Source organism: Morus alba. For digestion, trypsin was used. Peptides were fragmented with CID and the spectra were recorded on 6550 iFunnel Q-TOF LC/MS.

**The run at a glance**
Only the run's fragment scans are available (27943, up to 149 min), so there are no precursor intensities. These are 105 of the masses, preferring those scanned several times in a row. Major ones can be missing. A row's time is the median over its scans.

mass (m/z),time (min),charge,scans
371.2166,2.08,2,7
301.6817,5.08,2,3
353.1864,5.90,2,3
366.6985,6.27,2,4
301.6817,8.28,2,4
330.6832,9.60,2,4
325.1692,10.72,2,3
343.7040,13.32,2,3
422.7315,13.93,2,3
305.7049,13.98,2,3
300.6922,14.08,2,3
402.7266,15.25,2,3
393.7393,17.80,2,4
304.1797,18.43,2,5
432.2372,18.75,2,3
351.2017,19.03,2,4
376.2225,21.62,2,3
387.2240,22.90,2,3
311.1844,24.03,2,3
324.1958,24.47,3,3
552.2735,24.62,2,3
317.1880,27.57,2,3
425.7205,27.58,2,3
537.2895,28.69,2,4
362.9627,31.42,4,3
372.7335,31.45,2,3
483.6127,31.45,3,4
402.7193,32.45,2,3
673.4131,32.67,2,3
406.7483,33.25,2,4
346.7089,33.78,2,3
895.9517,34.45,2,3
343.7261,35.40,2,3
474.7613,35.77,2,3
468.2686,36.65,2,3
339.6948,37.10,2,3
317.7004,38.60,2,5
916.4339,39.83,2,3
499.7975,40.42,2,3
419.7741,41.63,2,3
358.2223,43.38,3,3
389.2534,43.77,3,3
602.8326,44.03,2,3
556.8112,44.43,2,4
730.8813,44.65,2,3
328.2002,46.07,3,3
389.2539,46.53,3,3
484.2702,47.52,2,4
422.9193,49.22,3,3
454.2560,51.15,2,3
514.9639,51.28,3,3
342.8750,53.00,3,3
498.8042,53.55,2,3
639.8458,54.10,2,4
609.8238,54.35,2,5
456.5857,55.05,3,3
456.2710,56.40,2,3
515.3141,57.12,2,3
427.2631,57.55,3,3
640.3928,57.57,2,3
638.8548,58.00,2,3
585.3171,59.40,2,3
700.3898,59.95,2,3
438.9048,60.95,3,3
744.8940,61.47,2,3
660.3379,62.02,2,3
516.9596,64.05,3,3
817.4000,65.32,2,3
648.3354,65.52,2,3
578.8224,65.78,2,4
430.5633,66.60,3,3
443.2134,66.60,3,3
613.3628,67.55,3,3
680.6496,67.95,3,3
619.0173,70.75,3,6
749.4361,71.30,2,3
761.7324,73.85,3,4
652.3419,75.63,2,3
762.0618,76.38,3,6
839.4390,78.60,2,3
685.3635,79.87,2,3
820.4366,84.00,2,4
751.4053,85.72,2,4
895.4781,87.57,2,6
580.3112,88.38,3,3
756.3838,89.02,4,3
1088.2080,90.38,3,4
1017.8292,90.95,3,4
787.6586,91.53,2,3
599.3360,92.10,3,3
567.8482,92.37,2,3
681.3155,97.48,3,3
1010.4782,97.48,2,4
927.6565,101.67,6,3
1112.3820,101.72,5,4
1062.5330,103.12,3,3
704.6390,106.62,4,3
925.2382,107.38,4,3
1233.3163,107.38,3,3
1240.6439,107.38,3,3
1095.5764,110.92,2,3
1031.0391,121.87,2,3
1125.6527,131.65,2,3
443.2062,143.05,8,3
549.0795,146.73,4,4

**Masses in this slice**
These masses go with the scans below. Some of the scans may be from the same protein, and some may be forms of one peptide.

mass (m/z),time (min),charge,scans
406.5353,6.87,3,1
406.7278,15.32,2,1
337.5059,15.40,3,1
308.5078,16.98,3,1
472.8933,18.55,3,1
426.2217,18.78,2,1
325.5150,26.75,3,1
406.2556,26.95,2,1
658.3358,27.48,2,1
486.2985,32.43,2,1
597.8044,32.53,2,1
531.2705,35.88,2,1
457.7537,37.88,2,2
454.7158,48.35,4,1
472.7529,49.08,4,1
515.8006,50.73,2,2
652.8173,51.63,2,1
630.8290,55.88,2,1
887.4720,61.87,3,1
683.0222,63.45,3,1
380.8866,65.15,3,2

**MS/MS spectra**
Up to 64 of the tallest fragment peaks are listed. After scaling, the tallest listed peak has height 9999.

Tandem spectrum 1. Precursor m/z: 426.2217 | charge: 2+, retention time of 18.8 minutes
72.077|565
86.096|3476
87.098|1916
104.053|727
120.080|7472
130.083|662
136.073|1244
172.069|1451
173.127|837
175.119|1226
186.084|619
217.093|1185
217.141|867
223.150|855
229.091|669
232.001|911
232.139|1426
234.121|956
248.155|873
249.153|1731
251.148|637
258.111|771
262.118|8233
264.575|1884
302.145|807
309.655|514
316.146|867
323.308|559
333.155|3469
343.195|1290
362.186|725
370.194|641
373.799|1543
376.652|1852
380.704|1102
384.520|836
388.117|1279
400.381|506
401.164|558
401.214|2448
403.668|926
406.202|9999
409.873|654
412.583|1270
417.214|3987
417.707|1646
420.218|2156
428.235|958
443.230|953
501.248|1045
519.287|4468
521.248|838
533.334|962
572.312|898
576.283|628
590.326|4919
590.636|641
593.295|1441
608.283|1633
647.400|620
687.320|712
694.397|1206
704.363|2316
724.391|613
Peak annotations: 86.10 imm L/I, 120.08 imm F, 175.12 y1, 232.14 y2, 234.12 a2, 262.12 b2, 302.15 y3-NH3, 333.16 b3, 406.20 y4, 417.21 parent-H2O^2, 417.71 parent-NH3^2, 428.24 b4-H2O, 519.29 y5, 572.31 y6-H2O, 590.33 y6, 704.36 y7
Best candidate: FNAISSGR
Estimated confidence: confident, 99%
Also possible: none
Source protein: RNA-binding protein Musashi-2-like protein (L484_009513, W9R476, Morus notabilis)

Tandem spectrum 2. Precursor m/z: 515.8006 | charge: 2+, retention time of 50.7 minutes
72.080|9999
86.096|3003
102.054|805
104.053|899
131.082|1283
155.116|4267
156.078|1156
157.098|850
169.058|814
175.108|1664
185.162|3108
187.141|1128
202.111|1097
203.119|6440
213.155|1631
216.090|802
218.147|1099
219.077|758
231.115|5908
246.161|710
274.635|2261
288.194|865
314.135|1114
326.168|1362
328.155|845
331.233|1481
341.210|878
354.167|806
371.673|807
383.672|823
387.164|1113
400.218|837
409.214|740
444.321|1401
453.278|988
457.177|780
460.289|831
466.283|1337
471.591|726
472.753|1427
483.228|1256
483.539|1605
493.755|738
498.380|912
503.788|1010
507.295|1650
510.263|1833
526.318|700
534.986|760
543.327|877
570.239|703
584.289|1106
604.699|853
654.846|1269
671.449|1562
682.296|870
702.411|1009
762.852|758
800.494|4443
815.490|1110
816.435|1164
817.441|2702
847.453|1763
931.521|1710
Peak annotations: 72.08 imm V, 86.10 imm L/I, 102.05 imm E, 104.05 imm M, 203.12 a2, 218.15 y2, 231.12 b2, 331.23 y3, 444.32 y4, 457.18 b4-NH3, 507.30 parent-NH3^2, 671.45 y6, 800.49 y7, 931.52 y8
Best candidate: VMENILIAK
Estimated confidence: confident, 99%
Also possible: none
Source protein: DNA-directed RNA polymerases I and III subunit RPAC1 (L484_023715, W9QYH6, Morus notabilis)

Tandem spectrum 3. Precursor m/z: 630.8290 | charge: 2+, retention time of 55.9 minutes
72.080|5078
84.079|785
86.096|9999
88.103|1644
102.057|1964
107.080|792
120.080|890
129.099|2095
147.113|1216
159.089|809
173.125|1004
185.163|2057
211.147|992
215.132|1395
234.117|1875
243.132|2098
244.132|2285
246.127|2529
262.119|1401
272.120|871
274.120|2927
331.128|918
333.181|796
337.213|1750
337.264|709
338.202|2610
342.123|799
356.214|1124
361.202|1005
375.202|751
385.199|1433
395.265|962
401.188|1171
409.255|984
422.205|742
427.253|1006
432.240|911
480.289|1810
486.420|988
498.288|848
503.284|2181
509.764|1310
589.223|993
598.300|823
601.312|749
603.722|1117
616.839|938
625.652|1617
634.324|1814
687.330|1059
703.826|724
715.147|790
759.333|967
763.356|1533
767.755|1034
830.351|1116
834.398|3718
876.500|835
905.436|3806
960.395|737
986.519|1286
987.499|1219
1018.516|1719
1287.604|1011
Peak annotations: 72.08 imm V, 84.08 imm K-NH3, 86.10 imm L/I, 102.06 a1, 147.11 y1, 243.13 b2, 272.12 int(EAA), 274.12 int(AAM), 338.20 b3-H2O, 356.21 b3, 361.20 y3, 427.25 b4, 432.24 y4, 480.29 b5-H2O, 498.29 b5, 503.28 y5, 509.76 y10^2, 763.36 y7, 834.40 y8, 905.44 y9, 1018.52 y10
Best candidate: ELLAAMEAADVK
Estimated confidence: confident, 99%
Also possible: none
Source protein: Auxin-responsive protein (L484_011267, W9SFC7, Morus notabilis)

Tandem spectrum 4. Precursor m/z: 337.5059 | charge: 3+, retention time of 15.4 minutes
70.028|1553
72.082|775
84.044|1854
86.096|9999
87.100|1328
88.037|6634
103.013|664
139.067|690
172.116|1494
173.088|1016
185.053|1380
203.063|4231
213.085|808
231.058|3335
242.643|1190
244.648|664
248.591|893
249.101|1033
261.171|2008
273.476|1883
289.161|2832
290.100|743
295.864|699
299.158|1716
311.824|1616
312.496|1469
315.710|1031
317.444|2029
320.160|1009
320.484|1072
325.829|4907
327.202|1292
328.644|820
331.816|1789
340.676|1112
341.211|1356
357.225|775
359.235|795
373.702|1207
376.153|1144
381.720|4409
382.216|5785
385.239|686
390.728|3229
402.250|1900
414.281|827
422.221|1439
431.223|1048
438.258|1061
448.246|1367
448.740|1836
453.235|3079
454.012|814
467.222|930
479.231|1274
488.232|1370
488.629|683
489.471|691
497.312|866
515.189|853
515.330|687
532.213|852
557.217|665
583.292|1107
Peak annotations: 84.04 imm Q-NH3, 86.10 imm L/I, 87.10 imm L/I+i, 203.06 a2, 231.06 b2, 248.59 b4^2, 289.16 y2, 382.22 y6-NH3^2, 390.73 y6^2, 402.25 y3, 448.25 y7^2, 515.33 y4
Best candidate: DDQHILNR
Estimated confidence: fairly confident, 95%
Also possible: none
Source protein: RNA-binding protein Musashi-2-like protein (L484_009513, W9R476, Morus notabilis)

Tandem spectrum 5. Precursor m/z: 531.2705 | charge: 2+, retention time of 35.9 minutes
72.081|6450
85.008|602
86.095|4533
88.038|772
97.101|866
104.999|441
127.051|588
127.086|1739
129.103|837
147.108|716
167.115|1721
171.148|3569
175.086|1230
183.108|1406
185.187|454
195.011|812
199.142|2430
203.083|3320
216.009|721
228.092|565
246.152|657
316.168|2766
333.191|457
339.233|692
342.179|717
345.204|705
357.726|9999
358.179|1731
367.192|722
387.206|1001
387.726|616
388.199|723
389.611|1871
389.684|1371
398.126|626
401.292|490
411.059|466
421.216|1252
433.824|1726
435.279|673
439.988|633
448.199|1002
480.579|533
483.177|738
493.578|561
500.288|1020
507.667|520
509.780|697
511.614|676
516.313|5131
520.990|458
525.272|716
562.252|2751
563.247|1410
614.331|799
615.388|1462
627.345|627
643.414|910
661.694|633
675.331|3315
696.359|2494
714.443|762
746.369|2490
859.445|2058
Peak annotations: 86.10 imm L/I, 88.04 imm D, 129.10 y1-H2O, 203.08 b2, 316.17 b3, 387.21 b4, 421.22 y9-H2O^2, 448.20 y4, 500.29 b5, 562.25 y6, 614.33 b7, 675.33 y7, 746.37 y8, 859.45 y9
Best candidate: AMIALGGGDEK
Estimated confidence: confident, 99%
Also possible: none
Source protein: EF-hand domain-containing protein (L484_009269, W9S3W8, Morus notabilis)

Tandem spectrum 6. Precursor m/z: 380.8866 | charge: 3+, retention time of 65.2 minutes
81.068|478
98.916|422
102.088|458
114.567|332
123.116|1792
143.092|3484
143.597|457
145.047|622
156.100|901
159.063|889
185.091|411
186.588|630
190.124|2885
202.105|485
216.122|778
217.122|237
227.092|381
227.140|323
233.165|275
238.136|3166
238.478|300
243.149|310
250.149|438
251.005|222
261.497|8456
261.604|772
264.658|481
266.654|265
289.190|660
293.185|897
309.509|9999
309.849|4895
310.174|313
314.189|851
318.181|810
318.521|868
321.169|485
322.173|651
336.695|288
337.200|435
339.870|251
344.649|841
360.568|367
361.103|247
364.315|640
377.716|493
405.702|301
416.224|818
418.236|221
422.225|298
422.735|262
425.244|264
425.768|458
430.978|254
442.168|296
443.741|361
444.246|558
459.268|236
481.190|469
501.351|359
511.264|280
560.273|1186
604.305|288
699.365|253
Peak annotations: none made
Best candidate: unidentified

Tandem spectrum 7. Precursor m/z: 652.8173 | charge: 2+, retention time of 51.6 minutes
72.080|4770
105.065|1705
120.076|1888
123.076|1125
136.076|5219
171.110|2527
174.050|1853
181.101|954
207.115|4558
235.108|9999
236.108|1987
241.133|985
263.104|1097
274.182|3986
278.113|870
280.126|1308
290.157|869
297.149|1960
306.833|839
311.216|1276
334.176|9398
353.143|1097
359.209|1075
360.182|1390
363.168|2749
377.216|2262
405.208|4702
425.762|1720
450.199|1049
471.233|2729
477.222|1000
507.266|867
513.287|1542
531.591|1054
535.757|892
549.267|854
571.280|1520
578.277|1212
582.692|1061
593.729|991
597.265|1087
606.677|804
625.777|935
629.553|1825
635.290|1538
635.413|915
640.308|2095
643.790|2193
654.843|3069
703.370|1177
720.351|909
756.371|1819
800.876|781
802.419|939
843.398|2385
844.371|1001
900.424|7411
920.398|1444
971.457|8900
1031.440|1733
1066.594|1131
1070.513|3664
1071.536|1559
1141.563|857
Peak annotations: 72.08 imm V, 136.08 imm Y, 207.12 a2, 235.11 b2, 263.10 int(FD), 274.18 y2, 334.18 b3, 377.22 a4, 405.21 b4, 477.22 y9-H2O^2, 535.76 y10^2, 549.27 b6, 571.28 y11^2, 756.37 y6, 843.40 y7, 900.42 y8, 971.46 y9, 1031.44 b10, 1070.51 y10, 1141.56 y11
Best candidate: YAVAGSGYFDVR
Estimated confidence: confident, 99%
Also possible: none
Source protein: Acireductone dioxygenase (L484_013321, W9SLZ2, Morus notabilis)

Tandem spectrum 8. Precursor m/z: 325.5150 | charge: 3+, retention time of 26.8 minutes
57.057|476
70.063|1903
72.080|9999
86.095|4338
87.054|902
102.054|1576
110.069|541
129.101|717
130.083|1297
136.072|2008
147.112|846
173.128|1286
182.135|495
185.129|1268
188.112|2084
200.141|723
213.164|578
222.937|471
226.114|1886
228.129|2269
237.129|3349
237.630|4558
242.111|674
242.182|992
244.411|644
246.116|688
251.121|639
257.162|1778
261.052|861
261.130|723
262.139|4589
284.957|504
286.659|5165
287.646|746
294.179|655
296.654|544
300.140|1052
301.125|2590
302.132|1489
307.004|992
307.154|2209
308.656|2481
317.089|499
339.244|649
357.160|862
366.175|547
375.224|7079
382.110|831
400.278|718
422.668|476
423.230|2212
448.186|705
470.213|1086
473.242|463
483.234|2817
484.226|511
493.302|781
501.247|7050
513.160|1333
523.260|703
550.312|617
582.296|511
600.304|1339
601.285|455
Peak annotations: 72.08 imm V, 86.10 imm L/I, 110.07 imm H, 129.10 y1-H2O, 147.11 y1, 188.11 y3^2, 262.14 y2, 301.13 b2, 375.22 y3, 483.23 b4-H2O, 501.25 b4, 582.30 b5-H2O, 600.30 b5
Best candidate: YHSLVIDK
Estimated confidence: fairly confident, 90%
Also possible: none
Source protein: anthranilate synthase (L484_019289, W9RRJ0, Morus notabilis)

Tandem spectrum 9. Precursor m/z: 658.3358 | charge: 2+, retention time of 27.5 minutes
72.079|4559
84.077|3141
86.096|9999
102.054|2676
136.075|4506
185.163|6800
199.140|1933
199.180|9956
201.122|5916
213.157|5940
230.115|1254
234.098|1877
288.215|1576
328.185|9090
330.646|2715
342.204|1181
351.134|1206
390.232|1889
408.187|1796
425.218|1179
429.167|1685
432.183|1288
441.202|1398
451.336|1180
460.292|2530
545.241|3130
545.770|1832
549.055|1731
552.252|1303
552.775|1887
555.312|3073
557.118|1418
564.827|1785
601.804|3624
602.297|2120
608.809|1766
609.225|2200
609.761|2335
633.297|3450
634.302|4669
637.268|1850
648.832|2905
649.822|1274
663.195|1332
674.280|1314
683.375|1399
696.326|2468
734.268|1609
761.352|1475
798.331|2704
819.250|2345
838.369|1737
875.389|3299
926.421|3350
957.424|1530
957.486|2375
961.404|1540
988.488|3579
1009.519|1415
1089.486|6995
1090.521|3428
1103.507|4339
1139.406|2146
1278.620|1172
Peak annotations: 72.08 imm V, 86.10 imm L/I, 185.16 a2, 213.16 b2, 328.19 b3, 408.19 y3, 552.25 y9^2, 555.31 b5, 601.80 y10^2, 633.30 y5, 649.82 parent-NH3^2, 683.38 b6, 761.35 y6, 875.39 y7, 988.49 y8, 1009.52 b9, 1103.51 y9
Best candidate: IVDINQPQTC[Carbamidomethyl]K
Estimated confidence: confident, 99%
Also possible: none
Source protein: K(+) efflux antiporter 5 (L484_012961, W9SQL2, Morus notabilis)

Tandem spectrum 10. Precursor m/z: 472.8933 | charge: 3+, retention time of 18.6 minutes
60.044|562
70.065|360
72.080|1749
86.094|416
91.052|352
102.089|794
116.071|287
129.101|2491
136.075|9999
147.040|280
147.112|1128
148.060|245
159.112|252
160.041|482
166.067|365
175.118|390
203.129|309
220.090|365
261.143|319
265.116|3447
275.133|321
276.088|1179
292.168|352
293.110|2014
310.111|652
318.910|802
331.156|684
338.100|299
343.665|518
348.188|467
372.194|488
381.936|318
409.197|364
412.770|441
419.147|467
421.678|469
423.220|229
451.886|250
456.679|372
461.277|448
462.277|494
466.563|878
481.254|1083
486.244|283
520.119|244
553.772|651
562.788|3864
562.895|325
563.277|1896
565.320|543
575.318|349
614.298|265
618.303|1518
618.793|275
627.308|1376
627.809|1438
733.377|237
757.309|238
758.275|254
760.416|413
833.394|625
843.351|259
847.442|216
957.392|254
Peak annotations: 60.04 imm S, 86.09 imm L/I, 136.08 imm Y, 147.11 y1, 265.12 a2, 292.17 int(YK), 293.11 b2, 331.16 y3-NH3, 348.19 y3, 421.68 b6^2, 461.28 y4, 481.25 y8^2, 553.77 y9-H2O^2, 562.79 y9^2, 575.32 y5, 618.30 y10-H2O^2, 618.79 y10-NH3^2, 627.31 y10^2, 627.81 y10^2+i, 833.39 y7
Best candidate: YEYKEENLSNK
Estimated confidence: confident, 99%
Also possible: none
Source protein: Glutathione S-transferase (L484_007415, W9QCS7, Morus notabilis)

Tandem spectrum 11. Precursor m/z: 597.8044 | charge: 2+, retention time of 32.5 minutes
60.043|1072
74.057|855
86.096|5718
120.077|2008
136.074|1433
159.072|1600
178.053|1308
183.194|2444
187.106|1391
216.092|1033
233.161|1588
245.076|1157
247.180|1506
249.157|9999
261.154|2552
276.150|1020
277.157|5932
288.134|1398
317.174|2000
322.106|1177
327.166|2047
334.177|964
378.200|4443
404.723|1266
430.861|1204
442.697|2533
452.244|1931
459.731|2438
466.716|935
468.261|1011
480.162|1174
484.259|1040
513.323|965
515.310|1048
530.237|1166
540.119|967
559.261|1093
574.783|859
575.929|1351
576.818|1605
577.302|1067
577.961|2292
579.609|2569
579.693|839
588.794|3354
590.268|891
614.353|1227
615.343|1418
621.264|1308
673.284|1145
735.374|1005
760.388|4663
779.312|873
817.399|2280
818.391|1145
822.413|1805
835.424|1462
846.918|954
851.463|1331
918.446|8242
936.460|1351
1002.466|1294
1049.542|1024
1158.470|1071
Peak annotations: 86.10 imm L/I, 136.07 imm Y, 249.16 a2, 277.16 b2, 378.20 b3, 459.73 y9^2, 588.79 parent-H2O^2, 590.27 y5, 760.39 y7, 817.40 y8, 918.45 y9
Best candidate: IYTGGIDNDVK
Estimated confidence: fairly confident, 90%
Also possible: none
Source protein: U5 small nuclear ribonucleoprotein 40 kDa protein (L484_000197, W9SFC3, Morus notabilis)

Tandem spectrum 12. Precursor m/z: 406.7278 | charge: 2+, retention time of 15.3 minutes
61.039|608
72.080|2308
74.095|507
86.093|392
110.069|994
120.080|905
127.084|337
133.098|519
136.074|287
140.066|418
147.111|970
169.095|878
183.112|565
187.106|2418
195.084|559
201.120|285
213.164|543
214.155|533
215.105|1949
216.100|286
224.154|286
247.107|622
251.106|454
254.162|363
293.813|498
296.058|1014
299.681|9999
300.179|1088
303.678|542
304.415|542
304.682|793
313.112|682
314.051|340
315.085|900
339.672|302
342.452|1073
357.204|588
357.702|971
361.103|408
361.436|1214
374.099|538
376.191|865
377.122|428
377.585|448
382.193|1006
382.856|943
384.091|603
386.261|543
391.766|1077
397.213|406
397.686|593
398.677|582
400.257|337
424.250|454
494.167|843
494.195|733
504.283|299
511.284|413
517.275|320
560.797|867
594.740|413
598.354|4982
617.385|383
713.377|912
Peak annotations: 72.08 imm V, 147.11 y1, 187.11 a2, 215.11 b2, 299.68 y6^2, 400.26 y4, 598.35 y6, 713.38 y7
Best candidate: VDPTGPVK
Estimated confidence: fairly confident, 90%
Also possible: none
Source protein: Putative sarcosine oxidase (L484_019852, W9S9T8, Morus notabilis)

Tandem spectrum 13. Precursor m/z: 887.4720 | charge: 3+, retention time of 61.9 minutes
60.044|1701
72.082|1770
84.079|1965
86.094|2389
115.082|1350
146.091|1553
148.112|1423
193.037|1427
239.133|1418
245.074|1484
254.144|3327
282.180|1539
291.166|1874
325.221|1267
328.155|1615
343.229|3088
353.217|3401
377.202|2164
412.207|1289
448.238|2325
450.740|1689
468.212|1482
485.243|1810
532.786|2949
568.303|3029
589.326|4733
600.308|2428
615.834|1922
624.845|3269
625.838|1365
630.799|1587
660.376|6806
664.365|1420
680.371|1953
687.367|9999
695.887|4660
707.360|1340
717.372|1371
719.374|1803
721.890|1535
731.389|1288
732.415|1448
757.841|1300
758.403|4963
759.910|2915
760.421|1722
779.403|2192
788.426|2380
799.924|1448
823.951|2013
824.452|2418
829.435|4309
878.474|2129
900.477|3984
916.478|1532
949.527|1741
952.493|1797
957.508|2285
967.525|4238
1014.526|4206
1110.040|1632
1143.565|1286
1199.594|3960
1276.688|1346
Peak annotations: 60.04 imm S, 72.08 imm V, 86.09 imm L/I, 282.18 int(APL), 353.22 b4-H2O, 377.20 y3, 448.24 y4, 450.74 y10^2, 600.31 y15^2, 687.37 y7, 758.40 y8, 829.44 y9, 878.47 b11-H2O, 900.48 y10, 949.53 b12-H2O, 957.51 y11, 967.53 b12, 1014.53 y12, 1199.59 y15
Best candidate: LASVPSGGGVAAPLAAAAGGAGGAAAPAAAETK
Estimated confidence: fairly confident, 90%
Also possible: none
Source protein: 60S acidic ribosomal protein P2-4 (L484_013777, W9QSW8, Morus notabilis)

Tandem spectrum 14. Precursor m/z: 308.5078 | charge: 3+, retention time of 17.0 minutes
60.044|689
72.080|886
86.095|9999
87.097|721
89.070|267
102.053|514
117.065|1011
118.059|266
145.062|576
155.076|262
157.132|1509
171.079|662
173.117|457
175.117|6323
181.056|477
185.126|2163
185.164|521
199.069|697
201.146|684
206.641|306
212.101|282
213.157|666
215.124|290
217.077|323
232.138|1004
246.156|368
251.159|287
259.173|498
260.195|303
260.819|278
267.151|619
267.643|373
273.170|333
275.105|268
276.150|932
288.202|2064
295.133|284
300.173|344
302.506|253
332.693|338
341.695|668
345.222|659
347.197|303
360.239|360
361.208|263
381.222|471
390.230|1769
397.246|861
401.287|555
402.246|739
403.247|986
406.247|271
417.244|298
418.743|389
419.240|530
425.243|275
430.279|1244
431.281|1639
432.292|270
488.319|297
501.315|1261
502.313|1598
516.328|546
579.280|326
Peak annotations: 60.04 a1, 86.10 imm L/I, 87.10 imm L/I+i, 117.07 a2, 145.06 b2, 173.12 y3^2, 175.12 y1, 232.14 y2, 273.17 y5^2, 302.51 parent-H2O^3, 332.69 y6-H2O^2, 341.70 y6^2, 345.22 y3, 381.22 y7-H2O^2, 390.23 y7^2, 418.74 y8^2, 579.28 b6
Best candidate: SGPHSIIGR
Estimated confidence: fairly confident, 95%
Also possible: none
Source protein: superoxide dismutase (L484_010230, W9RSS6, Morus notabilis)

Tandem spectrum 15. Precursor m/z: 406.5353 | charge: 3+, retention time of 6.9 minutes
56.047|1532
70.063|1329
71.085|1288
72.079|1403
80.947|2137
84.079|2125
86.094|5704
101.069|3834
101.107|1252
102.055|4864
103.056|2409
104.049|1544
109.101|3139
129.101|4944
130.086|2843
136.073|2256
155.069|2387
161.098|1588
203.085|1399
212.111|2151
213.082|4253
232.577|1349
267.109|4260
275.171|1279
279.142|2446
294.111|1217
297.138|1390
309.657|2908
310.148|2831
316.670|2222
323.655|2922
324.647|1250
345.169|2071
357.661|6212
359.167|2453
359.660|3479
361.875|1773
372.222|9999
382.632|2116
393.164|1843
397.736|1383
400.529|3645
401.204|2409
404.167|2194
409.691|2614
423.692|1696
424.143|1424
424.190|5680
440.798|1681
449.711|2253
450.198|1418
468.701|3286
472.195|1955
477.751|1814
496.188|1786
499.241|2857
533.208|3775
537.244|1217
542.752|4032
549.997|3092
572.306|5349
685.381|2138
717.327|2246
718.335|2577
Peak annotations: 70.06 imm P, 84.08 imm K-NH3, 86.09 imm L/I, 101.07 imm Q, 101.11 imm K, 102.06 imm E, 129.10 y1-H2O, 130.09 y1-NH3, 267.11 b2, 275.17 y2, 323.66 b5^2, 359.17 b6^2, 372.22 y3, 400.53 parent-H2O^3, 404.17 b3, 423.69 b7^2, 533.21 b4, 572.31 y5, 685.38 y6, 717.33 b6
Best candidate: HEHELAEPQK
Estimated confidence: confident, 99%
Also possible: none
Source protein: Biotin carboxylase (L484_008219, W9RVM8, Morus notabilis)

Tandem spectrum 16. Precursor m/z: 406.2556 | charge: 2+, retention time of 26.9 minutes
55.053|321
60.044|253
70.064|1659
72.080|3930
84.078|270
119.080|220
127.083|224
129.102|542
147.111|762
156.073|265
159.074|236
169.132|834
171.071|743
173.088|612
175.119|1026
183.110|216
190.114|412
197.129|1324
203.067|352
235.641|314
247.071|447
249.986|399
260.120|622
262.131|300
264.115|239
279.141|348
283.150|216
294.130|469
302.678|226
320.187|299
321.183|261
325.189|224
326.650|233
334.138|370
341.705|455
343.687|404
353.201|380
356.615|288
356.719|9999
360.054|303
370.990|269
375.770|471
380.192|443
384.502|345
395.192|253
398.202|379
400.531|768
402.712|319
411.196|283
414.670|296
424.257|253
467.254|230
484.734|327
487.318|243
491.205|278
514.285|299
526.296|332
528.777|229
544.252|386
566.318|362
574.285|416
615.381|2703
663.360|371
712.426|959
Peak annotations: 70.06 imm P, 72.08 imm V, 129.10 y1-H2O, 147.11 y1, 169.13 a2, 197.13 b2, 325.19 b4, 356.72 y8^2, 424.26 b5, 487.32 y5, 615.38 y7, 712.43 y8
Best candidate: VPGAVGAIK
Estimated confidence: fairly confident, 95%
Also possible: none
Source protein: GBF-interacting protein 1 N-terminal domain-containing protein (L484_004857, W9QMQ8, Morus notabilis)

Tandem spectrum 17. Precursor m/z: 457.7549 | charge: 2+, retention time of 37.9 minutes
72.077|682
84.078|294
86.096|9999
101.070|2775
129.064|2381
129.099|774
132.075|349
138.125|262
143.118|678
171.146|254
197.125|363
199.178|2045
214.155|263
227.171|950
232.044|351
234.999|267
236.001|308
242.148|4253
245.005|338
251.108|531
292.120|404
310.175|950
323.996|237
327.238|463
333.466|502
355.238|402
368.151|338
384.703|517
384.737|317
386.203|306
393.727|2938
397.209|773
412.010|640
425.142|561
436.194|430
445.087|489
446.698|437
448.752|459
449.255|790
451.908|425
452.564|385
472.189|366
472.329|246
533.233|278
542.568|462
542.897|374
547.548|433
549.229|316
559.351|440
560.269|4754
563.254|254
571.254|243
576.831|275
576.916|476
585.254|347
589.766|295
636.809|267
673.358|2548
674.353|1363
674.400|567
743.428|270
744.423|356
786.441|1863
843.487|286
Peak annotations: 86.10 imm L/I, 101.07 a2, 129.06 b2, 214.16 a3, 242.15 b3, 310.18 y2, 327.24 a4, 355.24 b4, 393.73 y6^2, 397.21 y3, 448.75 parent-H2O^2, 560.27 y4, 673.36 y5, 786.44 y6
Best candidate: GALIYSYK
Estimated confidence: confident, 98%
Also possible: none
Source protein: Inhibitor I9 domain-containing protein (L484_003889, W9S1E1, Morus notabilis)

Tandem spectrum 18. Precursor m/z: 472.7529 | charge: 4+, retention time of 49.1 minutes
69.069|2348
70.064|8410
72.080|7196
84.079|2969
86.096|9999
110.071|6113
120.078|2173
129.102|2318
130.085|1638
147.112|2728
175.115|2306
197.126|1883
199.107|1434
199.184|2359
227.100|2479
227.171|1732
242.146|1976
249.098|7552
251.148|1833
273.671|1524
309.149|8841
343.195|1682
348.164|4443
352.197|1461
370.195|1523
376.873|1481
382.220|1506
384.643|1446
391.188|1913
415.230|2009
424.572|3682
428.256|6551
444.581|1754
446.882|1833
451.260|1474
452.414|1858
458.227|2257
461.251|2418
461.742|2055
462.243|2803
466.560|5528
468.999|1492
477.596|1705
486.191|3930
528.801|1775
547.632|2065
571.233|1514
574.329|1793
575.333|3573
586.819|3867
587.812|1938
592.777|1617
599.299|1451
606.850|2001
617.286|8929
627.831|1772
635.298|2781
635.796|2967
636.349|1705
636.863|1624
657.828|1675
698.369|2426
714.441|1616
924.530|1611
Peak annotations: 70.06 imm P, 72.08 imm V, 86.10 imm L/I, 110.07 imm H, 175.12 y1, 197.13 int(VP), 199.11 int(PE-CO), 227.10 int(PE), 249.10 b2, 251.15 int(HI), 309.15 y5^2, 348.16 b3, 391.19 y3, 424.57 b11^3, 461.25 b4, 461.74 b8^2, 462.24 int(LPNH), 574.33 b5, 586.82 b10^2, 599.30 int(PNHIH), 617.29 y5, 627.83 b11-NH3^2, 636.35 b11^2, 657.83 y11^2, 698.37 int(PNHIHV)
Best candidate: [Gln->pyro-Glu]-QHVILPNHIHVPESER
Estimated confidence: confident, 99%
Also possible: none
Source protein: GBF-interacting protein 1 N-terminal domain-containing protein (L484_004857, W9QMQ8, Morus notabilis)

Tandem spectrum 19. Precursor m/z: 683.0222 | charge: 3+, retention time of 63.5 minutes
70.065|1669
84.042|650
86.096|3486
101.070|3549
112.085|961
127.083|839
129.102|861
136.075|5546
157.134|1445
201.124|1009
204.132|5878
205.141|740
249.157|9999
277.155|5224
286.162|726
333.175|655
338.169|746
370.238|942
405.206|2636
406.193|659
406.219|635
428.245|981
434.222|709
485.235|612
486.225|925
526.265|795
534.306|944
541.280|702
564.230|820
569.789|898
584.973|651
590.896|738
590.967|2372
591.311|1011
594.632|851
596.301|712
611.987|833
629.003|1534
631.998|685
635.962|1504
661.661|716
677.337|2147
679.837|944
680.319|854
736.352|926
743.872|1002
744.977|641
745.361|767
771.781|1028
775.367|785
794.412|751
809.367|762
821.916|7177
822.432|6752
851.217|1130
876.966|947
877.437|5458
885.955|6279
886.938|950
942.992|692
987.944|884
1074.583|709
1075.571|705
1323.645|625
Peak annotations: 70.07 imm P, 86.10 imm L/I, 101.07 imm Q, 129.10 y1-H2O, 136.08 imm Y, 201.12 int(SI), 204.13 y2, 249.16 a2, 277.16 b2, 333.18 y3, 405.21 b3, 434.22 y4, 590.97 y16^3, 677.34 parent-NH3^3, 679.84 y12^2, 743.87 y13^2, 821.92 y15^2, 876.97 y16-H2O^2, 877.44 y16-NH3^2, 885.96 y16^2, 1074.58 y10
Best candidate: YLQGVQFHPESIITTEGK
Estimated confidence: fairly confident, 90%
Also possible: none
Source protein: anthranilate synthase (L484_019289, W9RRJ0, Morus notabilis)

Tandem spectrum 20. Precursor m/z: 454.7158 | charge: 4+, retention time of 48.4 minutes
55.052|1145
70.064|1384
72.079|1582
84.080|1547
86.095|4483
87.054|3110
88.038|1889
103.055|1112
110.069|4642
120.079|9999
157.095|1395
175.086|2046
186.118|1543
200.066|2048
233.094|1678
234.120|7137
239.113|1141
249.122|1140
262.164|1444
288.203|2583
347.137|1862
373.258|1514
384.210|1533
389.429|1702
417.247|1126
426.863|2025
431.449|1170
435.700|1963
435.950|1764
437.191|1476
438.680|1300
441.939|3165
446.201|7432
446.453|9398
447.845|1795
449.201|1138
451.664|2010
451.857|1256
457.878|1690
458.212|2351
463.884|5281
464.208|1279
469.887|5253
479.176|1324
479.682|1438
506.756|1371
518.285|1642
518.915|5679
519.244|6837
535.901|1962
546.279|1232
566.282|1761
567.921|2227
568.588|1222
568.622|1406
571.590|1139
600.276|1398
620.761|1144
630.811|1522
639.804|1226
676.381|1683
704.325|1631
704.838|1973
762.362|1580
Peak annotations: 86.10 imm L/I, 87.05 a1, 88.04 imm D, 110.07 imm H, 120.08 imm F, 234.12 a2, 288.20 y2, 417.25 y3, 469.89 y11^3, 506.76 y8^2, 518.92 y12^3, 546.28 y4, 566.28 y9-H2O^2, 630.81 y10-H2O^2, 639.80 y10^2, 704.33 y11^2, 762.36 y6
Best candidate: NFFEEHLHTDEEIR
Estimated confidence: confident, 98%
Also possible: none
Source protein: Acireductone dioxygenase (L484_013321, W9SLZ2, Morus notabilis)

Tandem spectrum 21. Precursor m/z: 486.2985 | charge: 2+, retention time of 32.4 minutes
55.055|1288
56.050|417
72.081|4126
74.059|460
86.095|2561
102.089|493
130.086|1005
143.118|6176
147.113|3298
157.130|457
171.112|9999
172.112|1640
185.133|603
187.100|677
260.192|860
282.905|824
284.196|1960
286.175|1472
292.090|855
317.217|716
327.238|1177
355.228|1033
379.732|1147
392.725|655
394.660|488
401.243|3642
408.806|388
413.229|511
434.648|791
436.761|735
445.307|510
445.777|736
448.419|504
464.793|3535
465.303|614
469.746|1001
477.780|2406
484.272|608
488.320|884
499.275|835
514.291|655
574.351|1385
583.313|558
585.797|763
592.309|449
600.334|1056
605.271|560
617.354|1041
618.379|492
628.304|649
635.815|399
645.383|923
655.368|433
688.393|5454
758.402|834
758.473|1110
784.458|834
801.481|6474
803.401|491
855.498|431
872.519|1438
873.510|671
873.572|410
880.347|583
Peak annotations: 72.08 imm V, 86.10 imm L/I, 130.09 y1-NH3, 143.12 a2, 147.11 y1, 171.11 b2, 284.20 b3, 317.22 y3, 327.24 a4, 355.23 b4, 392.73 y7-NH3^2, 401.24 y7^2, 436.76 y8^2, 477.78 parent-NH3^2, 484.27 b5, 488.32 y4, 600.33 y5-NH3, 617.35 y5, 655.37 b6, 688.39 y6, 784.46 y7-NH3, 801.48 y7, 855.50 y8-NH3, 872.52 y8
Best candidate: VALAEK[Carbamyl]GIK
Estimated confidence: leaning, 80%
Also possible: anything else (doubtful, 20%)
Source protein: Glutathione S-transferase (L484_007415, W9QCS7, Morus notabilis), if the peptide is right

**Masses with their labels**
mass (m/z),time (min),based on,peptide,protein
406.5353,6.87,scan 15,HEHELAEPQK,Biotin carboxylase (W9RVM8)
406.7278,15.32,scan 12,VDPTGPVK,Putative sarcosine oxidase (W9S9T8)
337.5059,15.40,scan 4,DDQHILNR,RNA-binding protein Musashi-2-like protein (W9R476)
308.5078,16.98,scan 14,SGPHSIIGR,superoxide dismutase (W9RSS6)
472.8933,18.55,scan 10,YEYKEENLSNK,Glutathione S-transferase (W9QCS7)
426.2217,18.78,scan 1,FNAISSGR,RNA-binding protein Musashi-2-like protein (W9R476)
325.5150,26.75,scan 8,YHSLVIDK,anthranilate synthase (W9RRJ0)
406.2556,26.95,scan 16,VPGAVGAIK,GBF-interacting protein 1 N-terminal domain-containing protein (W9QMQ8)
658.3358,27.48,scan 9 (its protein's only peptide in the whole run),IVDINQPQTC[Carbamidomethyl]K,K(+) efflux antiporter 5 (W9SQL2) (rests on one peptide)
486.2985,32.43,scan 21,VALAEK[Carbamyl]GIK (uncertain),"Glutathione S-transferase (W9QCS7), if the peptide is right"
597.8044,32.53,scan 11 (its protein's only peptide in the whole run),IYTGGIDNDVK,U5 small nuclear ribonucleoprotein 40 kDa protein (W9SFC3) (rests on one peptide)
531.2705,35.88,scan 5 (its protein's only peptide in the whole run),AMIALGGGDEK,EF-hand domain-containing protein (W9S3W8) (rests on one peptide)
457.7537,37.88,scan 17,GALIYSYK,Inhibitor I9 domain-containing protein (W9S1E1)
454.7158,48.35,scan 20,NFFEEHLHTDEEIR,Acireductone dioxygenase (W9SLZ2)
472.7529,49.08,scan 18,[Gln->pyro-Glu]-QHVILPNHIHVPESER,GBF-interacting protein 1 N-terminal domain-containing protein (W9QMQ8)
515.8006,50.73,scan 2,VMENILIAK,DNA-directed RNA polymerases I and III subunit RPAC1 (W9QYH6)
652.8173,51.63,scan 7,YAVAGSGYFDVR,Acireductone dioxygenase (W9SLZ2)
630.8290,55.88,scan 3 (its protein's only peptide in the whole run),ELLAAMEAADVK,Auxin-responsive protein (W9SFC7) (rests on one peptide)
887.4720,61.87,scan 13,LASVPSGGGVAAPLAAAAGGAGGAAAPAAAETK,60S acidic ribosomal protein P2-4 (W9QSW8)
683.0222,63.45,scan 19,YLQGVQFHPESIITTEGK,anthranilate synthase (W9RRJ0)
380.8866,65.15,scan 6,unknown,-

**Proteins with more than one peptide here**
- Scans 1 and 4: 2 peptides of RNA-binding protein Musashi-2-like protein (L484_009513, W9R476, Morus notabilis). These scans cover residues 84-91 and 232-239 of its 487 residues.
- Scans 7 and 20: 2 peptides of Acireductone dioxygenase (L484_013321, W9SLZ2, Morus notabilis). These scans cover residues 448-473 of its 553 residues.
- Scans 8 and 19: 2 peptides of anthranilate synthase (L484_019289, W9RRJ0, Morus notabilis). These scans cover residues 201-208 and 237-254 of its 273 residues.
- Scans 16 and 18: 2 peptides of GBF-interacting protein 1 N-terminal domain-containing protein (L484_004857, W9QMQ8, Morus notabilis). These scans cover residues 251-259 and 418-433 of its 651 residues.